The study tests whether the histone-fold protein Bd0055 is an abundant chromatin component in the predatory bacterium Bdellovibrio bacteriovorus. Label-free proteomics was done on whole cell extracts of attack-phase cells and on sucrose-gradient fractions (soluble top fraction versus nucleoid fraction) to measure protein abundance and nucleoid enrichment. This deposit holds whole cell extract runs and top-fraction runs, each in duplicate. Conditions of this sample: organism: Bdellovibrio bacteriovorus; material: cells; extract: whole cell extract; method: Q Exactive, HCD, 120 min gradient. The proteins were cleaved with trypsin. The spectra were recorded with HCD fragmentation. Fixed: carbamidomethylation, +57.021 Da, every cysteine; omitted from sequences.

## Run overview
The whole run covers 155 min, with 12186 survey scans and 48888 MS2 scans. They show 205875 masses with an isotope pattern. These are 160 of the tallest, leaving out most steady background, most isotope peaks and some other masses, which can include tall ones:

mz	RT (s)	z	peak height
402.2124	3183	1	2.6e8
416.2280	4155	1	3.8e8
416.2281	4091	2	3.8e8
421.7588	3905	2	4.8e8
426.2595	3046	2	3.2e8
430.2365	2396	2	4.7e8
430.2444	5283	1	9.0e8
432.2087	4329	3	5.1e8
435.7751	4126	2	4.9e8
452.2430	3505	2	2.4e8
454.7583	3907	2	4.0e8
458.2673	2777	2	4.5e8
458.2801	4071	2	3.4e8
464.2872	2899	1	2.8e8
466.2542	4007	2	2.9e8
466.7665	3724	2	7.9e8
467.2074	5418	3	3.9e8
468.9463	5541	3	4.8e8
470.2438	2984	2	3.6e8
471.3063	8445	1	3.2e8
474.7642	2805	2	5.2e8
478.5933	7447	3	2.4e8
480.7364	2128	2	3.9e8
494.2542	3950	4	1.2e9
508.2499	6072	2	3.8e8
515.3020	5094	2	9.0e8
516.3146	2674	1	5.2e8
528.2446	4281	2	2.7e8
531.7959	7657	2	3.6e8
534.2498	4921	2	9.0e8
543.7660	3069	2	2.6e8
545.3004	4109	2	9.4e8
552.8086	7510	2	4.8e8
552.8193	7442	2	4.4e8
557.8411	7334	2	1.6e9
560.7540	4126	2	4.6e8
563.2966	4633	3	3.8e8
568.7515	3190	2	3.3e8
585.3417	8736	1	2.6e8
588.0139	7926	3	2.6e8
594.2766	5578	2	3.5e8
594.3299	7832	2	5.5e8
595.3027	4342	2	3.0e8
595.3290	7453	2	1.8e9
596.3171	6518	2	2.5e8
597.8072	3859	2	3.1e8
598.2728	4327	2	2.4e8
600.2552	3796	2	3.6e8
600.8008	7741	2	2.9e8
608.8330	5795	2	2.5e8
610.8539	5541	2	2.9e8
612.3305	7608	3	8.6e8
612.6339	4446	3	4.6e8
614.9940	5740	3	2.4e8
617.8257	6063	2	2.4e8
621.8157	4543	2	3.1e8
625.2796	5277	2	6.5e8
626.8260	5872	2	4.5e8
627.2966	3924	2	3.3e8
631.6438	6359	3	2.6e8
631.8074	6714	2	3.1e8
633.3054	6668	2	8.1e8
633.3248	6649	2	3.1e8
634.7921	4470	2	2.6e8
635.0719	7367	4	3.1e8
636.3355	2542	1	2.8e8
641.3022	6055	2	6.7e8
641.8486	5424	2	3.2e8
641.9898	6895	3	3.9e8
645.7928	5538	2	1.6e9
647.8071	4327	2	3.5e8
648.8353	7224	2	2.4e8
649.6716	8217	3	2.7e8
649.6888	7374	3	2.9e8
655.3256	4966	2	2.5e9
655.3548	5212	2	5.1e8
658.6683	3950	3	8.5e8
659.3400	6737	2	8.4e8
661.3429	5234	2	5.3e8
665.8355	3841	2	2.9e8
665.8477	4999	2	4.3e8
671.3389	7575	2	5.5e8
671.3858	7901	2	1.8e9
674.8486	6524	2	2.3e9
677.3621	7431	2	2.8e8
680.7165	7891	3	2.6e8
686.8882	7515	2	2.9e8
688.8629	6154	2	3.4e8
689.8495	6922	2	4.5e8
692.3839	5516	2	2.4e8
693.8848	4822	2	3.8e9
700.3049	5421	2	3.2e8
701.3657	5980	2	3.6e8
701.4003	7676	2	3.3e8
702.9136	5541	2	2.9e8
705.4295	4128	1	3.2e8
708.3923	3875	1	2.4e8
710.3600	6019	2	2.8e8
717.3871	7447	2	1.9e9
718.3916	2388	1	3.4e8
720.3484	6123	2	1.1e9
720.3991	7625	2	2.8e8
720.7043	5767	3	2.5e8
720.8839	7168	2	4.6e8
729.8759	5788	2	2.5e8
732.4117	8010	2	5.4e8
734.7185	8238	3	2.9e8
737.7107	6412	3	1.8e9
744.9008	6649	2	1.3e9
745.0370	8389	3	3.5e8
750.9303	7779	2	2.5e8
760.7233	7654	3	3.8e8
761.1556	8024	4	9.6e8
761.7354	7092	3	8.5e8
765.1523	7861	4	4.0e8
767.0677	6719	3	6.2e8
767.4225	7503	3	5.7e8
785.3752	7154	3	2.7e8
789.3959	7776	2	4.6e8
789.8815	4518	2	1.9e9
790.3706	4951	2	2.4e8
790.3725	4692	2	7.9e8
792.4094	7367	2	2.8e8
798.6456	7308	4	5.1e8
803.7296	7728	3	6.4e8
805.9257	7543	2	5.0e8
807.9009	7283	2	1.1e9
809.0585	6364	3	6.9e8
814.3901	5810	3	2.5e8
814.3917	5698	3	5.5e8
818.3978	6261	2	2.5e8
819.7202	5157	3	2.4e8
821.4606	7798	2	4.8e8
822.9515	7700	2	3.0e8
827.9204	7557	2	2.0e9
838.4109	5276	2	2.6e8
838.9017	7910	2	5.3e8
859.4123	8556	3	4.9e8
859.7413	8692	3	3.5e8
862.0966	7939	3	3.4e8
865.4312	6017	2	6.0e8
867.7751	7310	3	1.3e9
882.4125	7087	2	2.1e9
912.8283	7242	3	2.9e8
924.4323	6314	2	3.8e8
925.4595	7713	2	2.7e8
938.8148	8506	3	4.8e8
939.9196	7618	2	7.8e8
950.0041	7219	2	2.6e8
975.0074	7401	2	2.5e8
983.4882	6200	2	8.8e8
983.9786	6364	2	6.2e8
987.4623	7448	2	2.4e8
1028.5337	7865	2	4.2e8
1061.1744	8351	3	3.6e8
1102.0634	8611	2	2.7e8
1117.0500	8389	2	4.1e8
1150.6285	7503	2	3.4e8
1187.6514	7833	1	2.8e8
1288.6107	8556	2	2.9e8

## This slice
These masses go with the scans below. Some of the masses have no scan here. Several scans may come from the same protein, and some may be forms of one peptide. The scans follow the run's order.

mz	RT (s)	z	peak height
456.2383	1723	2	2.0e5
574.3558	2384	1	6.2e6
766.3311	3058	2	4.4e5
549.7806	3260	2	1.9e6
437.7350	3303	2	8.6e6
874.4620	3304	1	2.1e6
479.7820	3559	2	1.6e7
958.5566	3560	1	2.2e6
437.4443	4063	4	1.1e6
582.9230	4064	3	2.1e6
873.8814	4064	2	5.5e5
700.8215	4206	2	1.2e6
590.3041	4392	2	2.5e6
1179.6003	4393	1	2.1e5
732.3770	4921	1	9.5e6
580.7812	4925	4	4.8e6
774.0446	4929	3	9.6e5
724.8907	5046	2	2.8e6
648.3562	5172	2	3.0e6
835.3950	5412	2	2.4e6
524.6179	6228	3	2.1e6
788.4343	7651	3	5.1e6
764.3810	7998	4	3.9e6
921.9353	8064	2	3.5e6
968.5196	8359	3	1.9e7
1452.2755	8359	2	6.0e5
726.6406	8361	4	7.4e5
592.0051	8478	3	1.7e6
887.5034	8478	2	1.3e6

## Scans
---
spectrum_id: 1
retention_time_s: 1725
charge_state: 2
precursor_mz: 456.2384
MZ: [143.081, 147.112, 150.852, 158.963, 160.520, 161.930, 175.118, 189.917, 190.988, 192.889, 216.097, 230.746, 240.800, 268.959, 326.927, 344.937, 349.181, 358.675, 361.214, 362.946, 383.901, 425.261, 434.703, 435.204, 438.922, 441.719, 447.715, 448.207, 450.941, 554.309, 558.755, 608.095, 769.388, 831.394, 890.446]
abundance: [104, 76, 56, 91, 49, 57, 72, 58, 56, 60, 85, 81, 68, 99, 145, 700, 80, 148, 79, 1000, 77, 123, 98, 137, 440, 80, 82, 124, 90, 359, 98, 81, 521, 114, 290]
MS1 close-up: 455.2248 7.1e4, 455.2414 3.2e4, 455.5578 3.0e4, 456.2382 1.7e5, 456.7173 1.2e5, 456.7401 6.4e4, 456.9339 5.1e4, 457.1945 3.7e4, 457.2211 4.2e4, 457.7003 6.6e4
Fragment assignments:
143.081,b(2)
175.118,y(1)
425.261,y(3)
554.309,y(4)
769.388,y(6)
What it could be:
1. AASQELHR (confidence 0.95)
Protein: LysR family transcriptional regulator (B9G79_03235, A0A1Z3N5A2)

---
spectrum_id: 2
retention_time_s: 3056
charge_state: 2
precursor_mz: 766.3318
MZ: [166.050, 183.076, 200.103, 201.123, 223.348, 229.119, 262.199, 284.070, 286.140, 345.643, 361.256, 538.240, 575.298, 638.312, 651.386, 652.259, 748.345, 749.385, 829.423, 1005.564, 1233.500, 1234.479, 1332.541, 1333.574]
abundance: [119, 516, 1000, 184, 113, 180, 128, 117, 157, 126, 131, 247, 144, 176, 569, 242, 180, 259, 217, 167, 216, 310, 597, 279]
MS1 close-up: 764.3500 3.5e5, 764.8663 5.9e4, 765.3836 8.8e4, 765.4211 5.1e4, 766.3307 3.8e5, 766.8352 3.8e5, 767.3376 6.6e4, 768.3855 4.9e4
Fragment assignments:
183.076,b(2)-NH3
200.103,b(2)
201.123,int. VT
652.259,y(5)
1233.500,y(10)
1332.541,y(11)
What it could be:
1. AQVTDTTYTCDEK (confidence 0.90)
Protein: Uncharacterized protein (Bd0524, Q6MQE6)

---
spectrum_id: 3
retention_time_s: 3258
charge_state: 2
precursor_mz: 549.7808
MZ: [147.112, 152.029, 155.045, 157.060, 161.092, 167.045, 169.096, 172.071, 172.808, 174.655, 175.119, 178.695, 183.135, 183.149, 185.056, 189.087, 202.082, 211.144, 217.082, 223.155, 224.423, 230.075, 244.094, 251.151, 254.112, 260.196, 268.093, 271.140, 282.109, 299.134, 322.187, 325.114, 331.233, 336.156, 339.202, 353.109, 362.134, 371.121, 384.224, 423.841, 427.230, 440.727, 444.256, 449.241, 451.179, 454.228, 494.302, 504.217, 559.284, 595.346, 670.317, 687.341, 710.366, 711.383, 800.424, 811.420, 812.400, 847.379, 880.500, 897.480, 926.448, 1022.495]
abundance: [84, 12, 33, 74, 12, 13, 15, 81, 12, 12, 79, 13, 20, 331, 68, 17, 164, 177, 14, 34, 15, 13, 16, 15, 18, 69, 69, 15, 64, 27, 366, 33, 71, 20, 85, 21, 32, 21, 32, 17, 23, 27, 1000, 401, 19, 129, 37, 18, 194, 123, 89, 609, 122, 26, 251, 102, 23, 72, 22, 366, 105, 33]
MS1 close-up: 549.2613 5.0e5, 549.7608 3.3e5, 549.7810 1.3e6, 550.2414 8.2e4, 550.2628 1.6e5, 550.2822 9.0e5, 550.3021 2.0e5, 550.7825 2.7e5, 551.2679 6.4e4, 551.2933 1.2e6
Fragment assignments:
169.096,int. PA
175.119,y(1)
183.149,int. PL-CO
185.056,b(2)-NH3
202.082,b(2)
211.144,int. PL
244.094,int. QD
271.140,a(3)
282.109,b(3)-NH3
299.134,b(3)
339.202,int. PLQ
427.230,y(4)-NH3
440.727,y(8)-NH3^2+
444.256,y(4)
449.241,y(8)^2+
454.228,int. PLQD
559.284,y(5)
670.317,y(6)-NH3
687.341,y(6)
800.424,y(7)
897.480,y(8)
What it could be:
1. SNPLQDPATR (confidence 0.99)
Protein: Probable Enterochelin esterase (Bd1622, Q6MMK6)
Likely interfering peptide: GNDTDTYALK [z=2] - y(1) 147.112, b(2) 172.071, y(2) 260.196, y(3) 331.233, y(5) 595.346, y(6) 710.366, y(7) 811.420, y(8) 926.448

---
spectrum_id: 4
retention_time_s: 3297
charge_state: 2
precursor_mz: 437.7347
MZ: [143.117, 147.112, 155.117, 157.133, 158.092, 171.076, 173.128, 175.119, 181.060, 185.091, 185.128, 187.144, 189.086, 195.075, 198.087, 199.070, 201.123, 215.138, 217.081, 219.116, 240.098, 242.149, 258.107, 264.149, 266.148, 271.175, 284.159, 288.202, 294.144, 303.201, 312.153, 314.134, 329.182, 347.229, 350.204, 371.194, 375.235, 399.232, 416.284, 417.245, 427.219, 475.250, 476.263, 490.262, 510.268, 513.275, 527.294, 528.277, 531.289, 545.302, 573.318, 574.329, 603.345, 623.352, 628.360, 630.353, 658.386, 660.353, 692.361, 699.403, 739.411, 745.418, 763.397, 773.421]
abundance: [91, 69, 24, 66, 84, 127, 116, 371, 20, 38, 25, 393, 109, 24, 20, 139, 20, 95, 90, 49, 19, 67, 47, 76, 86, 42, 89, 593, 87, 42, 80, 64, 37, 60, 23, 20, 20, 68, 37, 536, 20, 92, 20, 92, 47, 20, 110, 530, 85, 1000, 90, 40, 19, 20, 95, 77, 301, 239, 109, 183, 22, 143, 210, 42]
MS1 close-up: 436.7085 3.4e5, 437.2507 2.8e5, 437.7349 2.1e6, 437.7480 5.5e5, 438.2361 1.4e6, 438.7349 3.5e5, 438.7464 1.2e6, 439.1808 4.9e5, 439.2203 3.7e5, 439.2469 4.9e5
Fragment assignments:
158.092,y(1)-NH3
173.128,int. SI-CO
175.119,y(1)
189.086,a(2)
199.070,b(2)-H2O
201.123,int. SI
217.081,b(2)
240.098,int. QE-H2O
242.149,int. IQ
258.107,int. QE
264.149,y(4)-H2O^2+
271.175,y(2)-NH3
288.202,y(2)
312.153,b(3)-H2O
329.182,int. SIQ
371.194,int. IQE
399.232,y(3)-H2O
417.245,y(3)
527.294,y(4)-H2O
528.277,y(4)-NH3
545.302,y(4)
658.386,y(5)
745.418,y(6)
What it could be:
1. ESIQELR (confidence 0.99)
Protein: Oligoribonuclease (Bd1346, Q6MNB4)

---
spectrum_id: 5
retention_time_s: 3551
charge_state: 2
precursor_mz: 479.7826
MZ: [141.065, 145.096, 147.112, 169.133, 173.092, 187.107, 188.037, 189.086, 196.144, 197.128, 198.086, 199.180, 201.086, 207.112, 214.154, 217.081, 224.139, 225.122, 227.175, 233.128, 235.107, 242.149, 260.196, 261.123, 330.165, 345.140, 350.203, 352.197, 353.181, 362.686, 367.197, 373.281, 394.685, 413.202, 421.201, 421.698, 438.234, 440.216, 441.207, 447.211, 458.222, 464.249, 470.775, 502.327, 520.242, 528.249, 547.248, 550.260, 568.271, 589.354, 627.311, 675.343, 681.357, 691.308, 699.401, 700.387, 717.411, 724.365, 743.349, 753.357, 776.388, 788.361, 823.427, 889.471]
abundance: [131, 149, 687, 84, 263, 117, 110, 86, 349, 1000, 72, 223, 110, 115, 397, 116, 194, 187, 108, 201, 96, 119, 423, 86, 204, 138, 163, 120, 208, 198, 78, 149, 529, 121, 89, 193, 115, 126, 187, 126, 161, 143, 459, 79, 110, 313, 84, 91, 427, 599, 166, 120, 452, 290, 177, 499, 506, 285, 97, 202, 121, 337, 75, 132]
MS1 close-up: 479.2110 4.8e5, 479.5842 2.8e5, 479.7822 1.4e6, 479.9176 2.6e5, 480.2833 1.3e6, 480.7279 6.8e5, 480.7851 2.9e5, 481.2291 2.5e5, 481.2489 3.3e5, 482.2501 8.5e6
Fragment assignments:
147.112,y(1)
189.086,int. SE-CO
199.180,int. II-CO
214.154,a(2)
217.081,int. SE
224.139,b(2)-H2O
225.122,b(2)-NH3
227.175,int. II
242.149,b(2)
260.196,y(2)
330.165,int. SEI
345.140,int. QSE
350.203,y(6)-H2O^2+
352.197,b(3)-H2O
353.181,b(3)-NH3
373.281,y(3)
440.216,b(4)-NH3
458.222,int. IQSE
470.775,p-H2O^2+
568.271,b(5)-H2O
589.354,y(5)
681.357,b(6)-H2O
699.401,y(6)-H2O
700.387,y(6)-NH3
717.411,y(6)
What it could be:
1. QIQSEIIK (confidence 0.99)
Protein: HIT family hydrolases (Bd0570, Q6MQA8)

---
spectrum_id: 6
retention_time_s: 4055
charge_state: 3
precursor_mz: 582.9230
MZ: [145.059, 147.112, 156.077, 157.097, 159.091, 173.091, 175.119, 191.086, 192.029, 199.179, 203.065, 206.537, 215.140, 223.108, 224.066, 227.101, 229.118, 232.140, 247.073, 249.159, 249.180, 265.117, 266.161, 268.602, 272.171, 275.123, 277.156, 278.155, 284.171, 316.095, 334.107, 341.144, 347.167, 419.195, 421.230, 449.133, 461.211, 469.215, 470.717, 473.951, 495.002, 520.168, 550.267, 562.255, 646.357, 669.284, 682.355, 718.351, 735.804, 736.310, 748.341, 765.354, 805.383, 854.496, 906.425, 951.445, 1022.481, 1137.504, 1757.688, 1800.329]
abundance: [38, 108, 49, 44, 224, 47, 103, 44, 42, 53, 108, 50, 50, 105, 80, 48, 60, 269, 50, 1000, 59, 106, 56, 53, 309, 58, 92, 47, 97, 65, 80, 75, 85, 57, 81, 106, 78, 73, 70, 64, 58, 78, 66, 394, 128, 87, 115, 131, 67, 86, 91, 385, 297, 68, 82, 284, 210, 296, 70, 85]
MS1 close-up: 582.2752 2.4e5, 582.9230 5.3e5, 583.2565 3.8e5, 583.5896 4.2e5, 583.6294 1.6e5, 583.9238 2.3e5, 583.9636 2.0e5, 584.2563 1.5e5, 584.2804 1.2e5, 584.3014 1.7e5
Fragment assignments:
147.112,y(1)
159.091,imm W
203.065,int. DS
229.118,int. LD
247.073,int. MD
249.159,a(2)
266.161,y(2)-H2O
275.123,int. HH
277.156,b(2)
284.171,y(2)
316.095,int. DSM-H2O
334.107,int. DSM
421.230,y(3)
449.133,int. DSMD
461.211,b(4)-H2O
550.267,y(4)
669.284,y(11)-H2O^2+
735.804,y(12)^2+
736.310,y(12)^2+ M+1
748.341,y(6)-NH3
765.354,y(6)
951.445,y(7)
1022.481,y(8)
1137.504,y(9)
What it could be:
1. YLDSMDAWNTEHHK (confidence 0.99)
Protein: Oligoribonuclease (Bd1346, Q6MNB4)

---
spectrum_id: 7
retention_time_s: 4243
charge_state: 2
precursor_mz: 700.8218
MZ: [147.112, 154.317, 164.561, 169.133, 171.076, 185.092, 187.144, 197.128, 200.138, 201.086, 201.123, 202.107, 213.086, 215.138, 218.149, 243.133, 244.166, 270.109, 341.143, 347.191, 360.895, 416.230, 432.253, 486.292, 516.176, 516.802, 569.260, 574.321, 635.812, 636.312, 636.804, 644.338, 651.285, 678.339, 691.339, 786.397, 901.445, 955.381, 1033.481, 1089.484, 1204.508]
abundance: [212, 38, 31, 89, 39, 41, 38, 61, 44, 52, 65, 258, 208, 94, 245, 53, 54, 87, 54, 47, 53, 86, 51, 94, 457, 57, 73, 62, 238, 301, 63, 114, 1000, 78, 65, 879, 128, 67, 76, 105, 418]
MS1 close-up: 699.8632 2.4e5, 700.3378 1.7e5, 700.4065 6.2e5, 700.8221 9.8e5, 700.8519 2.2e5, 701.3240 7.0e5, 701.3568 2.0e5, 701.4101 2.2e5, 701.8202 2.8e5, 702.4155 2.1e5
Fragment assignments:
147.112,y(1)
169.133,a(2)
185.092,int. PN(deam)-CO
197.128,b(2)
200.138,y(2)-H2O
201.086,int. EA
201.123,y(2)-NH3
213.086,int. PN(deam)
218.149,y(2)
270.109,int. PN(deam)G
341.143,int. PDQ
347.191,y(3)
516.176,int. PN(deam)GMD
574.321,y(5)
651.285,y(12)^2+
786.397,y(7)
955.381,b(9)
1089.484,y(10)
1204.508,y(11)
What it could be:
1. VPN(deam)GMDPDQVEAK (confidence 0.99)
Protein: Oligoribonuclease (Bd1346, Q6MNB4)

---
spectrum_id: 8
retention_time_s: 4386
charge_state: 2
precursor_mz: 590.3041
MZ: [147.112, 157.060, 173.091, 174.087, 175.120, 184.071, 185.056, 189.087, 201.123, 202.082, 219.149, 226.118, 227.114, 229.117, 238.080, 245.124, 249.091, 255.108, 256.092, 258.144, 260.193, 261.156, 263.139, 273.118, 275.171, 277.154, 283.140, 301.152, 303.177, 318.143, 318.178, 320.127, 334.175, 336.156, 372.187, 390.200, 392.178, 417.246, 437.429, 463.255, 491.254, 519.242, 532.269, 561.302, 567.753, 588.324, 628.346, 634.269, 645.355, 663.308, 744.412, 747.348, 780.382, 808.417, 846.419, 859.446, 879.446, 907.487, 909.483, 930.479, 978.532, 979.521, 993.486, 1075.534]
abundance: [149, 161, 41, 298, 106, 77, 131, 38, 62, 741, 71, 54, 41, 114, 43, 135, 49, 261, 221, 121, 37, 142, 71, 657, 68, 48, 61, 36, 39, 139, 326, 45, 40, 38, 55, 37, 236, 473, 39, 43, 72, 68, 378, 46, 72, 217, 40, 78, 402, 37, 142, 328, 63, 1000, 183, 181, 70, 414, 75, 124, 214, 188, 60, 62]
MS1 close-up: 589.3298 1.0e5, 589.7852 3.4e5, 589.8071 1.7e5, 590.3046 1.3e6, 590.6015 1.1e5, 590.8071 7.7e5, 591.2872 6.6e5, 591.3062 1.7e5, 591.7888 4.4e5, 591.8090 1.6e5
Fragment assignments:
147.112,y(1)
174.087,a(2)
184.071,b(2)-H2O
185.056,b(2)-NH3
201.123,int. LD-CO
202.082,b(2)
229.117,int. LD
245.124,a(3)
255.108,b(3)-H2O
256.092,b(3)-NH3
258.144,int. SAV
261.156,y(2)
263.139,int. VY
273.118,b(3)
277.154,int. YL
301.152,y(3)-NH3
318.178,y(3)
334.175,int. AVY
372.187,b(4)
392.178,int. YLD
417.246,y(4)
532.269,y(5)
645.355,y(6)
808.417,y(7)
907.487,y(8)
978.532,y(9)
What it could be:
1. NSAVYLDVGNK (confidence 0.99)
Protein: Probable Enterochelin esterase (Bd1622, Q6MMK6)
Likely interfering peptide: STFVIDEDQK [z=2] - b(2) 189.087, y(2) 275.171, b(3) 336.156, y(3) 390.200, y(4) 519.242, y(5) 634.269, y(6) 747.348, y(7) 846.419, y(8) 993.486

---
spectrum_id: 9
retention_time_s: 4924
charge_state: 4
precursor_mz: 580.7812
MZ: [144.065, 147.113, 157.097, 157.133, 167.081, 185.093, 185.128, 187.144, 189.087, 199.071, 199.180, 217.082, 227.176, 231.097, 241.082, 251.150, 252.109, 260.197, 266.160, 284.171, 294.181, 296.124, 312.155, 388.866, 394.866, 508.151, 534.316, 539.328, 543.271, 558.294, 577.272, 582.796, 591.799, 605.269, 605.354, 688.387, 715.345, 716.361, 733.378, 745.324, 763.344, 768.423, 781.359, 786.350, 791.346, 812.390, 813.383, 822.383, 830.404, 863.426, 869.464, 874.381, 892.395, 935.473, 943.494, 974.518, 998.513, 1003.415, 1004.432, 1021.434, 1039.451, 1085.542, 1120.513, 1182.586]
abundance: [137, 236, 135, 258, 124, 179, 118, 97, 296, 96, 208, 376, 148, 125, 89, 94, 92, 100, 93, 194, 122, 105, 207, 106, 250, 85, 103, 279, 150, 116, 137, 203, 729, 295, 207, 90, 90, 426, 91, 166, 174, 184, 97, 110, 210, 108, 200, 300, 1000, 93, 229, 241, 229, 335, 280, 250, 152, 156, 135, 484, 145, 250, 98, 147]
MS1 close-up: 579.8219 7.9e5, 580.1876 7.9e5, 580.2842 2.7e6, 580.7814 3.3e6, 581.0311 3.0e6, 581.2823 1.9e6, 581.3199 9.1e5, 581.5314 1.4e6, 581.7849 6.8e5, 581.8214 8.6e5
Fragment assignments:
147.113,y(1)
231.097,a(2)
241.082,b(2)-H2O
266.160,y(2)-H2O
284.171,y(2)
394.866,y(10)^3+
534.316,y(4)
543.271,y(9)^2+
582.796,y(10)-H2O^2+
591.799,y(10)^2+
605.269,b(5)-H2O
605.354,y(5)
768.423,y(6)
791.346,b(6)-H2O
869.464,y(7)
892.395,b(7)-H2O
998.513,y(8)
1021.434,b(8)-H2O
1039.451,b(8)
1085.542,y(9)
1120.513,b(9)-H2O
1182.586,y(10)
What it could be:
1. EEINHWTEVPSETYAHLHK (confidence 0.99)
Protein: HIT family hydrolases (Bd0570, Q6MQA8)

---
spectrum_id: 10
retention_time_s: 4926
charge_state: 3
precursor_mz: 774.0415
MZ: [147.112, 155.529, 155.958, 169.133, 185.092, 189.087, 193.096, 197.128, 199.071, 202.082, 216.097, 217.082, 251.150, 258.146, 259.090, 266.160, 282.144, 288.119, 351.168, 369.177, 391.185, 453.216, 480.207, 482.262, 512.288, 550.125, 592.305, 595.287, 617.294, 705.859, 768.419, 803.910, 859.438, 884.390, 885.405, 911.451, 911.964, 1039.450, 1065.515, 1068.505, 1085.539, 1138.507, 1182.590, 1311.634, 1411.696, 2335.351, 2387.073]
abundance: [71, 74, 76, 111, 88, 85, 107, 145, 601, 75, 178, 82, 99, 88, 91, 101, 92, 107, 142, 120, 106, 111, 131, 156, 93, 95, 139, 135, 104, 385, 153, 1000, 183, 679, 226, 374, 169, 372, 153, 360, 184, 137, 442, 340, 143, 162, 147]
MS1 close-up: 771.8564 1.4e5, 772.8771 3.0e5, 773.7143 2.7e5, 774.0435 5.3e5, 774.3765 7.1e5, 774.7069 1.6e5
Same neutral mass as scan 9, at another charge and at about the same time. Shared peaks include scan 9's b(8), y(1), y(6), y(9) and y(10).
Fragment assignments:
147.112,y(1)
259.090,b(2)
266.160,y(2)-H2O
705.859,y(12)^2+
768.419,y(6)
1039.450,b(8)
1068.505,y(9)-NH3
1085.539,y(9)
1138.507,b(9)
1182.590,y(10)
What it could be:
1. EEINHWTEVPSETYAHLHK (confidence 0.90)
Protein: HIT family hydrolases (Bd0570, Q6MQA8)

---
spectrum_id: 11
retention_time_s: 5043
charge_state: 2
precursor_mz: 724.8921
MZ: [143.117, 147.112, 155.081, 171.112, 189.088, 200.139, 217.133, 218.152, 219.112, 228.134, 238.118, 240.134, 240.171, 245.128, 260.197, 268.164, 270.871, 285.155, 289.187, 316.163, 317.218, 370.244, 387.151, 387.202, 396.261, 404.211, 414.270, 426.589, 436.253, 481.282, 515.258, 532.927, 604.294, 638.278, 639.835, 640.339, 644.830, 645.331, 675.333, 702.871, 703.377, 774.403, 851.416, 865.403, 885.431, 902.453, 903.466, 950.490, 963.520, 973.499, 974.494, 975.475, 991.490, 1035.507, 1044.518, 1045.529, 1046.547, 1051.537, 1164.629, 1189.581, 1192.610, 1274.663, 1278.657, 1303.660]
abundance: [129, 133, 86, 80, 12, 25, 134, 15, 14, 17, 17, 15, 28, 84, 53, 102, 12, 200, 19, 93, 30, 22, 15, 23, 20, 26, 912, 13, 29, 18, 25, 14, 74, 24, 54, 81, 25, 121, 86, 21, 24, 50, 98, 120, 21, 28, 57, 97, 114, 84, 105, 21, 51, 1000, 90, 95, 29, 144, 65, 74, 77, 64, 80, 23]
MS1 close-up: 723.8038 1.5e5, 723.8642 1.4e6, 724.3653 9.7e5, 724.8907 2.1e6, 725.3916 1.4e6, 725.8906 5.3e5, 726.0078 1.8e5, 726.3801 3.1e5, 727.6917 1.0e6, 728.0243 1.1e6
Fragment assignments: none made
What it could be: unknown
Seems to contain ions of: GTPFAAQVAAEDAAK [z=2] - y(1) 147.112, y(3) 289.187, y(4) 404.211, y(6) 604.294, y(7) 675.333, y(8) 774.403, y(9) 902.453, y(10) 973.499

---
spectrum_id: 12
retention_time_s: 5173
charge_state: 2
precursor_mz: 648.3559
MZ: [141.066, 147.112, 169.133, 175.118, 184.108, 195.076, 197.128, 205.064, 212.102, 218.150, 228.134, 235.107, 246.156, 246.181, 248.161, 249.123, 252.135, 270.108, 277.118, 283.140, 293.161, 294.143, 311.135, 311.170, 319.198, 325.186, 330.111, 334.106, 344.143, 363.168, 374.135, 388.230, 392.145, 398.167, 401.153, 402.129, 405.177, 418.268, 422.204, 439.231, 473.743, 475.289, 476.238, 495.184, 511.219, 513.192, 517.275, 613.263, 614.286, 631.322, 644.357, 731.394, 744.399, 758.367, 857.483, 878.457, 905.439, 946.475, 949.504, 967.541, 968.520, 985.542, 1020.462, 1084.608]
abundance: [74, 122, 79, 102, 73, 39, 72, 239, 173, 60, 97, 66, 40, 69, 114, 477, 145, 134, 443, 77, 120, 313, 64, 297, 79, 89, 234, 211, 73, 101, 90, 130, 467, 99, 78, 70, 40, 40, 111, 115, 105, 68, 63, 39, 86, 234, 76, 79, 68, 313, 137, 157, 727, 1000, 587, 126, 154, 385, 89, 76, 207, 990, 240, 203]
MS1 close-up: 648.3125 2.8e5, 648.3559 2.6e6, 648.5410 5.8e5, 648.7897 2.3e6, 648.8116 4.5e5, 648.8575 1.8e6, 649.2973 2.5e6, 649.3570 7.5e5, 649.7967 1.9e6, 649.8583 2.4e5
Fragment assignments:
169.133,int. PV-CO
175.118,y(1)
184.108,a(2)
195.076,b(2)-NH3
197.128,int. PV
212.102,b(2)
228.134,int. VQ
246.156,y(2)
293.161,b(3)-H2O
294.143,b(3)-NH3
311.170,b(3)
325.186,int. PVQ
388.230,y(4)
422.204,b(4)-NH3
439.231,b(4)
517.275,y(5)
614.286,y(6)-NH3
631.322,y(6)
744.399,y(7)
857.483,y(8)
967.541,y(9)-H2O
968.520,y(9)-NH3
985.542,y(9)
1084.608,y(10)
What it could be:
1. NPVQIINEAAAR (confidence 0.99)
Protein: Probable Enterochelin esterase (Bd1622, Q6MMK6)

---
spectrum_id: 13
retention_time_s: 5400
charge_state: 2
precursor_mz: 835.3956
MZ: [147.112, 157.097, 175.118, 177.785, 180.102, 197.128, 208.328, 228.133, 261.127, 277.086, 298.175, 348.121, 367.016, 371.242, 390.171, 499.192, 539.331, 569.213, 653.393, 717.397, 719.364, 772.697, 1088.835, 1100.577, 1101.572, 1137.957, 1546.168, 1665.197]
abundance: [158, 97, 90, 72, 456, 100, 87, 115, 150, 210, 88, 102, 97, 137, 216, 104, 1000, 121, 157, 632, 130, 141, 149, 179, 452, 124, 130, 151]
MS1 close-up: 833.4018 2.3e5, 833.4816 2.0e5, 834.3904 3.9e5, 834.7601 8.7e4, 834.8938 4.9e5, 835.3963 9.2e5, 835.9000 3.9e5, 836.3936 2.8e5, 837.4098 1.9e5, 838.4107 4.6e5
Fragment assignments: none made
What it could be: no reliable match

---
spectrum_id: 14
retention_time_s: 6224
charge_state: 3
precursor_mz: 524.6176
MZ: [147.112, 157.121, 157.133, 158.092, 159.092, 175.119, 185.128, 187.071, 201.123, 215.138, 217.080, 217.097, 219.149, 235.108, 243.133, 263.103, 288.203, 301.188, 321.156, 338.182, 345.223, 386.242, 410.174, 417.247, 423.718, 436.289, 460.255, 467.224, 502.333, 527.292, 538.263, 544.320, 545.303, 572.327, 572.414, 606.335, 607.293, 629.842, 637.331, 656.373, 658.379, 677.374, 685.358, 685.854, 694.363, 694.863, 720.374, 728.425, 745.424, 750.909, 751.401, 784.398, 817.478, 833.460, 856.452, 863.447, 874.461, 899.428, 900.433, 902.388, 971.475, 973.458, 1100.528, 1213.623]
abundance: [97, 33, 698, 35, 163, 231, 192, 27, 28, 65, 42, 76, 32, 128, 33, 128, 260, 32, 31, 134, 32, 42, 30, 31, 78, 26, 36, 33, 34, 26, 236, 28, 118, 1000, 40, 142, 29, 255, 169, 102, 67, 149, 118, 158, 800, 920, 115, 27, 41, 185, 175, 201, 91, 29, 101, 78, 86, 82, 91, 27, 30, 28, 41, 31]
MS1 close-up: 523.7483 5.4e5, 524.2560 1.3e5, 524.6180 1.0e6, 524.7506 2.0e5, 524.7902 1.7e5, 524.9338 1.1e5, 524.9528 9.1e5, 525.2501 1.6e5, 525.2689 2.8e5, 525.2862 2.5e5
Compared with scan 4, the neutral mass is about 697.38 Da heavier. The peaks in common include scan 4's y(1), y(2), y(3), y(4), y(5) and y(6).
Fragment assignments:
157.133,a(2)
158.092,y(1)-NH3
175.119,y(1)
185.128,b(2)
201.123,int. SI
215.138,int. LE-CO
217.080,int. ES
243.133,int. LE
288.203,y(2)
417.247,y(3)
527.292,y(4)-H2O
545.303,y(4)
572.327,y(9)^2+
629.842,y(10)^2+
658.379,y(5)
685.358,y(11)-H2O^2+
685.854,y(11)-NH3^2+
694.363,y(11)^2+
694.863,y(11)^2+ M+1
745.424,y(6)
750.909,y(12)^2+
856.452,y(7)-H2O
874.461,y(7)
What it could be:
1. ALEDIRESIQELR (confidence 0.99)
Protein: Oligoribonuclease (Bd1346, Q6MNB4)
Likely interfering peptide: FDFVAEYR [z=2] - b(2) 263.103, y(2) 338.182, b(3) 410.174, y(3) 467.224, y(4) 538.263, y(5) 637.331, y(6) 784.398, y(7) 899.428

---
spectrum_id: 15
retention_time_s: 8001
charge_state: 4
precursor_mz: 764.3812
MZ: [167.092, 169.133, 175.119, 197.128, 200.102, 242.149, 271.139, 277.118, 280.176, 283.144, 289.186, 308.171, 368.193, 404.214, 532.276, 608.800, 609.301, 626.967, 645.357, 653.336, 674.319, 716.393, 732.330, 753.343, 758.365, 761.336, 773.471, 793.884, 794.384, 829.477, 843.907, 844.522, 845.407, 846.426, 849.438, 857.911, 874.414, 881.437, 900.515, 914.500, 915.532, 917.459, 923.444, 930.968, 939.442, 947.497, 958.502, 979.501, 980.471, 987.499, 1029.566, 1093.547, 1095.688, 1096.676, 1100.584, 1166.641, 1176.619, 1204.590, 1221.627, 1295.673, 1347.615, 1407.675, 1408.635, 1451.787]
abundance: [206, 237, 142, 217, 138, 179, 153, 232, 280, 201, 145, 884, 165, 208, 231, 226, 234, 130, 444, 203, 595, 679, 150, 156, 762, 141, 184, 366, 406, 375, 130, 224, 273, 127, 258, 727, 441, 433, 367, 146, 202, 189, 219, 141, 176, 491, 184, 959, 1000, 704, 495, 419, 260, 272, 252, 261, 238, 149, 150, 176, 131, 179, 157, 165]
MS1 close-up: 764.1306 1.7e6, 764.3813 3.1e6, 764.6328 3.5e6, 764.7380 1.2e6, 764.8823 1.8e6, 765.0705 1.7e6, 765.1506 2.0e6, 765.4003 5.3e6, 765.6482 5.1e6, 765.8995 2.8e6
Fragment assignments: none made
What it could be: not identified

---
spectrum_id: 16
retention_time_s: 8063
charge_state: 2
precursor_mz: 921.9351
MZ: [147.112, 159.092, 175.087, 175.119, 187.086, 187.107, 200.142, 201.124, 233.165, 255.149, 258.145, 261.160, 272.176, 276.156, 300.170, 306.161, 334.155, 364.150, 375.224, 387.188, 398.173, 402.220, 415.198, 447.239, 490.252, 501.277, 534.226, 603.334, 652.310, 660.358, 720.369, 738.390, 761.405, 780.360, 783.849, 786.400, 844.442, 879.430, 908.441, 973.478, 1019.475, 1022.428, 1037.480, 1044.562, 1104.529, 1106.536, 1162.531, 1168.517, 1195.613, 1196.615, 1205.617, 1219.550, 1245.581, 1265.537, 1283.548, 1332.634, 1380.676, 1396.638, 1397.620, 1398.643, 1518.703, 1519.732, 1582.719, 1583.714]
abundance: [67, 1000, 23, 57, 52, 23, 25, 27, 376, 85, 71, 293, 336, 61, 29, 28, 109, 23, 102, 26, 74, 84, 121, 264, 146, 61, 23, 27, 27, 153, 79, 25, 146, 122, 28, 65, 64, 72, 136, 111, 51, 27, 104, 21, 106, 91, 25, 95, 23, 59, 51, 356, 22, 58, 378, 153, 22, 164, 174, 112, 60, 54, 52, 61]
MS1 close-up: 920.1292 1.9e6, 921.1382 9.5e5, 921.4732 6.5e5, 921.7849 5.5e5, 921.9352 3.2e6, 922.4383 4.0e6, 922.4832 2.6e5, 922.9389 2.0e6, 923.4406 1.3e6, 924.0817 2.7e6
Fragment assignments:
147.112,y(1)
159.092,imm W
233.165,a(2)
258.145,y(2)-H2O
261.160,b(2)
272.176,int. WI-CO
276.156,y(2)
300.170,int. WI
306.161,int. FW-CO
334.155,int. FW
375.224,y(3)
387.188,int. TGLD
415.198,int. WID
447.239,b(3)
490.252,y(4)
603.334,y(5)
660.358,y(6)
761.405,y(7)
844.442,y(8)-CH4SO
908.441,y(8)
1019.475,y(9)-H2O
1037.480,y(9)
1104.529,y(10)-CH4SO
1168.517,y(10)
1219.550,y(11)-CH4SO
1265.537,y(11)-H2O
1283.548,y(11)
1332.634,y(12)-CH4SO
1396.638,y(12)
1582.719,y(13)
1583.714,y(13) M+1
What it could be:
1. LFWIDMEM(ox)TGLDVEK (confidence 0.70)
2. LFWLDMEM(ox)TGLDVEK (confidence 0.25)
Protein: Oligoribonuclease (Bd1346, Q6MNB4)

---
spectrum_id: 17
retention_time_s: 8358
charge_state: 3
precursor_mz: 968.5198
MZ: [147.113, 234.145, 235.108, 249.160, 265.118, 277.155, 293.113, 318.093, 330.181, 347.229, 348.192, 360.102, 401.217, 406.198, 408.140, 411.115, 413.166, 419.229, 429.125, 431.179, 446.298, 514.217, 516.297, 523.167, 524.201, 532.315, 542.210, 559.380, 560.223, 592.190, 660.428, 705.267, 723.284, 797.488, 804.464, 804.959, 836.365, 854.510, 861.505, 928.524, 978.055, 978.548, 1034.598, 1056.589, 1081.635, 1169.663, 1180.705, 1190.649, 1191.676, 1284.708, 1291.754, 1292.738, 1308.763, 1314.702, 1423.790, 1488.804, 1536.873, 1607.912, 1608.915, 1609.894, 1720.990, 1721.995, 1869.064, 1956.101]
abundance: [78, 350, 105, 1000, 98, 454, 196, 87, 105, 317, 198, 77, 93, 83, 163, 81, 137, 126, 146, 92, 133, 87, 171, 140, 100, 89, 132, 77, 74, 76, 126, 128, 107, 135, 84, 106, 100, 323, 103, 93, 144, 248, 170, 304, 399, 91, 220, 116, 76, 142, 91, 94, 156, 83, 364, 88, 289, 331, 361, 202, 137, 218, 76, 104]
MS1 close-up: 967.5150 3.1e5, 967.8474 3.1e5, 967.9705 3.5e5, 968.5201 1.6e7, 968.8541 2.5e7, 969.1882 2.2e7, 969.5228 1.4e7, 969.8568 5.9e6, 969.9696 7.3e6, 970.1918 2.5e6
Fragment assignments:
147.113,y(1)
234.145,y(2)
235.108,int. SF
249.160,a(2)
265.118,int. YE-CO
277.155,b(2)
293.113,int. YE
318.093,int. DDS
330.181,int. LSF-H2O
347.229,y(3)
348.192,int. LSF
360.102,int. EDD
406.198,b(3)
408.140,int. YED
419.229,int. SFLA
431.179,int. DDSI
446.298,y(4)
523.167,int. YEDD
532.315,y(10)-H2O^2+
559.380,y(5)
660.428,y(6)
705.267,b(6)-H2O
723.284,b(6)
797.488,y(7)
804.464,y(15)^2+
804.959,y(15)^2+ M+1
836.365,b(7)
854.510,y(8)
978.055,y(18)^2+
1034.598,y(19)^2+
1081.635,y(10)
1180.705,y(11)
1308.763,y(12)
1423.790,y(13)
1536.873,y(14)
1607.912,y(15)
1608.915,y(15) M+1
1720.990,y(16)
1721.995,y(16) M+1
What it could be:
1. IYEDDSILSFLALDQVNLGHTLVISK (confidence 0.99)
Protein: HIT family hydrolases (Bd0570, Q6MQA8)

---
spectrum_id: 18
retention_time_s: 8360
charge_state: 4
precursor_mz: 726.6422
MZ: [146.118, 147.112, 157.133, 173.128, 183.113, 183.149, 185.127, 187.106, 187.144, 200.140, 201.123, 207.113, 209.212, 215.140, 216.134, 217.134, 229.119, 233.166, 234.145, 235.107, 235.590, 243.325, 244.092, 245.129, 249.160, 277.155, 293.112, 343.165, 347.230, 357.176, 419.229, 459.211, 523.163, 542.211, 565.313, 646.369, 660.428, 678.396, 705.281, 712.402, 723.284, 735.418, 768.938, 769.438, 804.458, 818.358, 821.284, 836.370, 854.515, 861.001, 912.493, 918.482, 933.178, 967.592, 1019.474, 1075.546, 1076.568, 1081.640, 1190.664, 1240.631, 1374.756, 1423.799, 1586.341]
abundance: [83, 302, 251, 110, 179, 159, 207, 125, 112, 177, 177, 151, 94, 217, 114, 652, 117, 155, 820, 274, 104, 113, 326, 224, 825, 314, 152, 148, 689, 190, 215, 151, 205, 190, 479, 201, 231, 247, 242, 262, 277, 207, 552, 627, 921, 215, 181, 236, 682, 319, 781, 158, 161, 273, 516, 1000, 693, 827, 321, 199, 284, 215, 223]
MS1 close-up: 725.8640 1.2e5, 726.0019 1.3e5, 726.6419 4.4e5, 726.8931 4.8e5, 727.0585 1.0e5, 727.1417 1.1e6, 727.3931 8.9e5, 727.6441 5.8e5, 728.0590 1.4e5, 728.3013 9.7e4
The same neutral mass as scan 17, at another charge and at about the same time. The peaks in common include scan 17's y(1), y(2), y(3), y(6), y(8), y(10), y(13) and y(15)^2+.
Fragment assignments:
147.112,y(1)
157.133,int. LA-CO
173.128,int. SI-CO
183.113,int. SI-H2O
185.127,int. LA
201.123,int. SI
207.113,int. SF-CO
215.140,y(4)-NH3^2+
216.134,y(2)-H2O
229.119,int. LD
234.145,y(2)
235.107,int. SF
244.092,int. DQ
249.160,a(2)
277.155,b(2)
293.112,int. YE
347.230,y(3)
357.176,int. LDQ
419.229,int. SFLA
646.369,y(12)-NH3^2+
660.428,y(6)
705.281,b(6)-H2O
712.402,y(13)^2+
723.284,b(6)
768.938,y(14)^2+
769.438,y(14)^2+ M+1
804.458,y(15)^2+
818.358,b(7)-H2O
836.370,b(7)
854.515,y(8)
861.001,y(16)^2+
967.592,y(9)
1081.640,y(10)
1423.799,y(13)
What it could be:
1. IYEDDSILSFLALDQVNLGHTLVISK (confidence 0.99)
Protein: HIT family hydrolases (Bd0570, Q6MQA8)

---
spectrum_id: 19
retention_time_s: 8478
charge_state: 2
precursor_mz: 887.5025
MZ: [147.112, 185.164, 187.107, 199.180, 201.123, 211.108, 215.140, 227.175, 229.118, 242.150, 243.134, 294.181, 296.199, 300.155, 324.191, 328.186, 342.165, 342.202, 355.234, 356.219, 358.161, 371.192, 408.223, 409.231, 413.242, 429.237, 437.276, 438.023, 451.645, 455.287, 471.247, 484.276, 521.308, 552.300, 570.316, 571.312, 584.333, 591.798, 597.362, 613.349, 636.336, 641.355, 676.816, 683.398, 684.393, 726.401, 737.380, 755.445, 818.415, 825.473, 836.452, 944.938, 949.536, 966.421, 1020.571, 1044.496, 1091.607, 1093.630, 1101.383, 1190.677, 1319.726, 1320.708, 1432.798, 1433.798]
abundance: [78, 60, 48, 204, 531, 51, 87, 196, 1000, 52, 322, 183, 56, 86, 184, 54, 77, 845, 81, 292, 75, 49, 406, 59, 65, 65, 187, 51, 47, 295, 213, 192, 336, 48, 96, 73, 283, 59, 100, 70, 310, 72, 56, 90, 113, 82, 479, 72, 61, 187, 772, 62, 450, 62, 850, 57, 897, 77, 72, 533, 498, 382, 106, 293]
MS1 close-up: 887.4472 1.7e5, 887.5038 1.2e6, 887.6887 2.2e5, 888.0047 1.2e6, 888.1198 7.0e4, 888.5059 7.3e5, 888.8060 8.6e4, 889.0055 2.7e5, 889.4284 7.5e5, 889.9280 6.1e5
Fragment assignments:
147.112,y(1)
199.180,int. II-CO
201.123,a(2)
211.108,b(2)-H2O
215.140,int. IE-CO
227.175,int. II
229.118,b(2)
242.150,int. VAA
243.134,int. IE
294.181,y(2)
300.155,int. EVA
324.191,b(3)-H2O
342.202,b(3)
355.234,int. VAAI
356.219,int. IIE
371.192,int. EVAA
408.223,y(3)
413.242,int. IEVA
429.237,int. IVTD
437.276,b(4)-H2O
455.287,b(4)
521.308,y(4)
584.333,b(5)
636.336,y(5)
683.398,b(6)
737.380,y(6)
825.473,b(8)
836.452,y(7)
949.536,y(8)
1020.571,y(9)
1091.607,y(10)
1190.677,y(11)
1319.726,y(12)
1432.798,y(13)
What it could be:
1. EVIIEVAAIVTDLNFK (confidence 0.99)
Protein: Oligoribonuclease (Bd1346, Q6MNB4)

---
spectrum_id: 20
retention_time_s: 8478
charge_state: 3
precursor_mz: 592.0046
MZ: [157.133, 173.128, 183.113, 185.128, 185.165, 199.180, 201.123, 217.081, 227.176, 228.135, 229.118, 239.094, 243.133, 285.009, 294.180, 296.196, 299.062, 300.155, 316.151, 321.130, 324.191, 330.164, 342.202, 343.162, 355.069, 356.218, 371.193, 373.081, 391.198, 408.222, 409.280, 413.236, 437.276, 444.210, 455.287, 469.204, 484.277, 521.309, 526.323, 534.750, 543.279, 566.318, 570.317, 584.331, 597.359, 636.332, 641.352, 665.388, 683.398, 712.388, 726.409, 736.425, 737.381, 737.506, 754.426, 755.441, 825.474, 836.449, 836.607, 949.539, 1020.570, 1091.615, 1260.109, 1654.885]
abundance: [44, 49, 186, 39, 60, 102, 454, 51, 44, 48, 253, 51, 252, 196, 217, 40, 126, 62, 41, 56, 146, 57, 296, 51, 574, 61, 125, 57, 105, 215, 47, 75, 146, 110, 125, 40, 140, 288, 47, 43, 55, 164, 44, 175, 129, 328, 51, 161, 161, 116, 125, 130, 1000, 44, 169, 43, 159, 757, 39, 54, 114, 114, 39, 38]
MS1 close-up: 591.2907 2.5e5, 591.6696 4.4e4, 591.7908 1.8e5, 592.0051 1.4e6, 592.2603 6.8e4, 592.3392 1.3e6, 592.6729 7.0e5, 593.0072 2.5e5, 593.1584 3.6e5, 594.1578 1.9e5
Same neutral mass as scan 19, at another charge and at about the same time. Recurring here: that scan's y(3), y(4), y(5), y(6), y(7), y(8), y(9) and y(10).
Fragment assignments:
157.133,int. AI-CO
185.128,int. AI
199.180,int. II-CO
201.123,a(2)
217.081,int. TD
227.176,int. II
228.135,int. LN
229.118,b(2)
243.133,int. IE
294.180,y(2)
300.155,int. EVA
316.151,int. VTD
324.191,b(3)-H2O
330.164,int. TDL
342.202,b(3)
343.162,int. DLN
356.218,int. IIE
371.193,int. EVAA
391.198,y(3)-NH3
408.222,y(3)
413.236,int. IEVA
437.276,b(4)-H2O
444.210,int. TDLN
455.287,b(4)
521.309,y(4)
566.318,b(5)-H2O
584.331,b(5)
636.332,y(5)
665.388,b(6)-H2O
683.398,b(6)
736.425,b(7)-H2O
737.381,y(6)
754.426,b(7)
825.474,b(8)
836.449,y(7)
949.539,y(8)
1020.570,y(9)
1091.615,y(10)
What it could be:
1. EVIIEVAAIVTDLNFK (confidence 0.99)
Protein: Oligoribonuclease (Bd1346, Q6MNB4)

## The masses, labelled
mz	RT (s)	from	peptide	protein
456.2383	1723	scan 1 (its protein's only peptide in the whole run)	AASQELHR	LysR family transcriptional regulator (A0A1Z3N5A2) (rests on one peptide)
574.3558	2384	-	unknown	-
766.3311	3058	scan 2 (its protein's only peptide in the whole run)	AQVTDTTYTCDEK	Uncharacterized protein (Q6MQE6) (rests on one peptide)
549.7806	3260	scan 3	SNPLQDPATR	Probable Enterochelin esterase (Q6MMK6)
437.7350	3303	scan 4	ESIQELR	Oligoribonuclease (Q6MNB4)
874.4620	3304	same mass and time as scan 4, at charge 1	ESIQELR	Oligoribonuclease (Q6MNB4)
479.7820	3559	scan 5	QIQSEIIK	HIT family hydrolases (Q6MQA8)
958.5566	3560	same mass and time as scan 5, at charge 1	QIQSEIIK	HIT family hydrolases (Q6MQA8)
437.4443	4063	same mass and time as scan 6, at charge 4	YLDSMDAWNTEHHK	Oligoribonuclease (Q6MNB4)
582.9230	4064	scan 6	YLDSMDAWNTEHHK	Oligoribonuclease (Q6MNB4)
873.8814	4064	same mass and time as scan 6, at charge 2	YLDSMDAWNTEHHK	Oligoribonuclease (Q6MNB4)
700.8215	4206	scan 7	VPN(deam)GMDPDQVEAK	Oligoribonuclease (Q6MNB4)
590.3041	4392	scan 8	NSAVYLDVGNK	Probable Enterochelin esterase (Q6MMK6)
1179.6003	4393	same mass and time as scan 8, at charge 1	NSAVYLDVGNK	Probable Enterochelin esterase (Q6MMK6)
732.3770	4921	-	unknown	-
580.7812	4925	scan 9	EEINHWTEVPSETYAHLHK	HIT family hydrolases (Q6MQA8)
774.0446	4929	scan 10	EEINHWTEVPSETYAHLHK	HIT family hydrolases (Q6MQA8)
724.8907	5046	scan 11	unknown	-
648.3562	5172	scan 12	NPVQIINEAAAR	Probable Enterochelin esterase (Q6MMK6)
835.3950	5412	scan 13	unknown	-
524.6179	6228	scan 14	ALEDIRESIQELR	Oligoribonuclease (Q6MNB4)
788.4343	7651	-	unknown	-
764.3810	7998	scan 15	unknown	-
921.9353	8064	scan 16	LFWIDMEM(ox)TGLDVEK (I or L uncertain)	Oligoribonuclease (Q6MNB4)
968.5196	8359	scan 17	IYEDDSILSFLALDQVNLGHTLVISK	HIT family hydrolases (Q6MQA8)
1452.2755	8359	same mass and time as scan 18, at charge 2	IYEDDSILSFLALDQVNLGHTLVISK	HIT family hydrolases (Q6MQA8)
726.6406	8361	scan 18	IYEDDSILSFLALDQVNLGHTLVISK	HIT family hydrolases (Q6MQA8)
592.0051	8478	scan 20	EVIIEVAAIVTDLNFK	Oligoribonuclease (Q6MNB4)
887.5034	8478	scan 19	EVIIEVAAIVTDLNFK	Oligoribonuclease (Q6MNB4)

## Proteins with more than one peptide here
- Scans 3, 8 and 12: 3 peptides of Probable Enterochelin esterase (Bd1622, Q6MMK6). These scans cover residues 32-41, 79-90 and 278-288 of its 340 residues.
- Scans 4, 6, 7, 14, 16, 19 and 20: 6 peptides of Oligoribonuclease (Bd1346, Q6MNB4). These scans cover residues 4-34, 49-62, 70-82 and 153-165 of its 175 residues.
- Scans 5, 9, 10, 17 and 18: 3 peptides of HIT family hydrolases (Bd0570, Q6MQA8). These scans cover residues 18-62 and 120-127 of its 133 residues.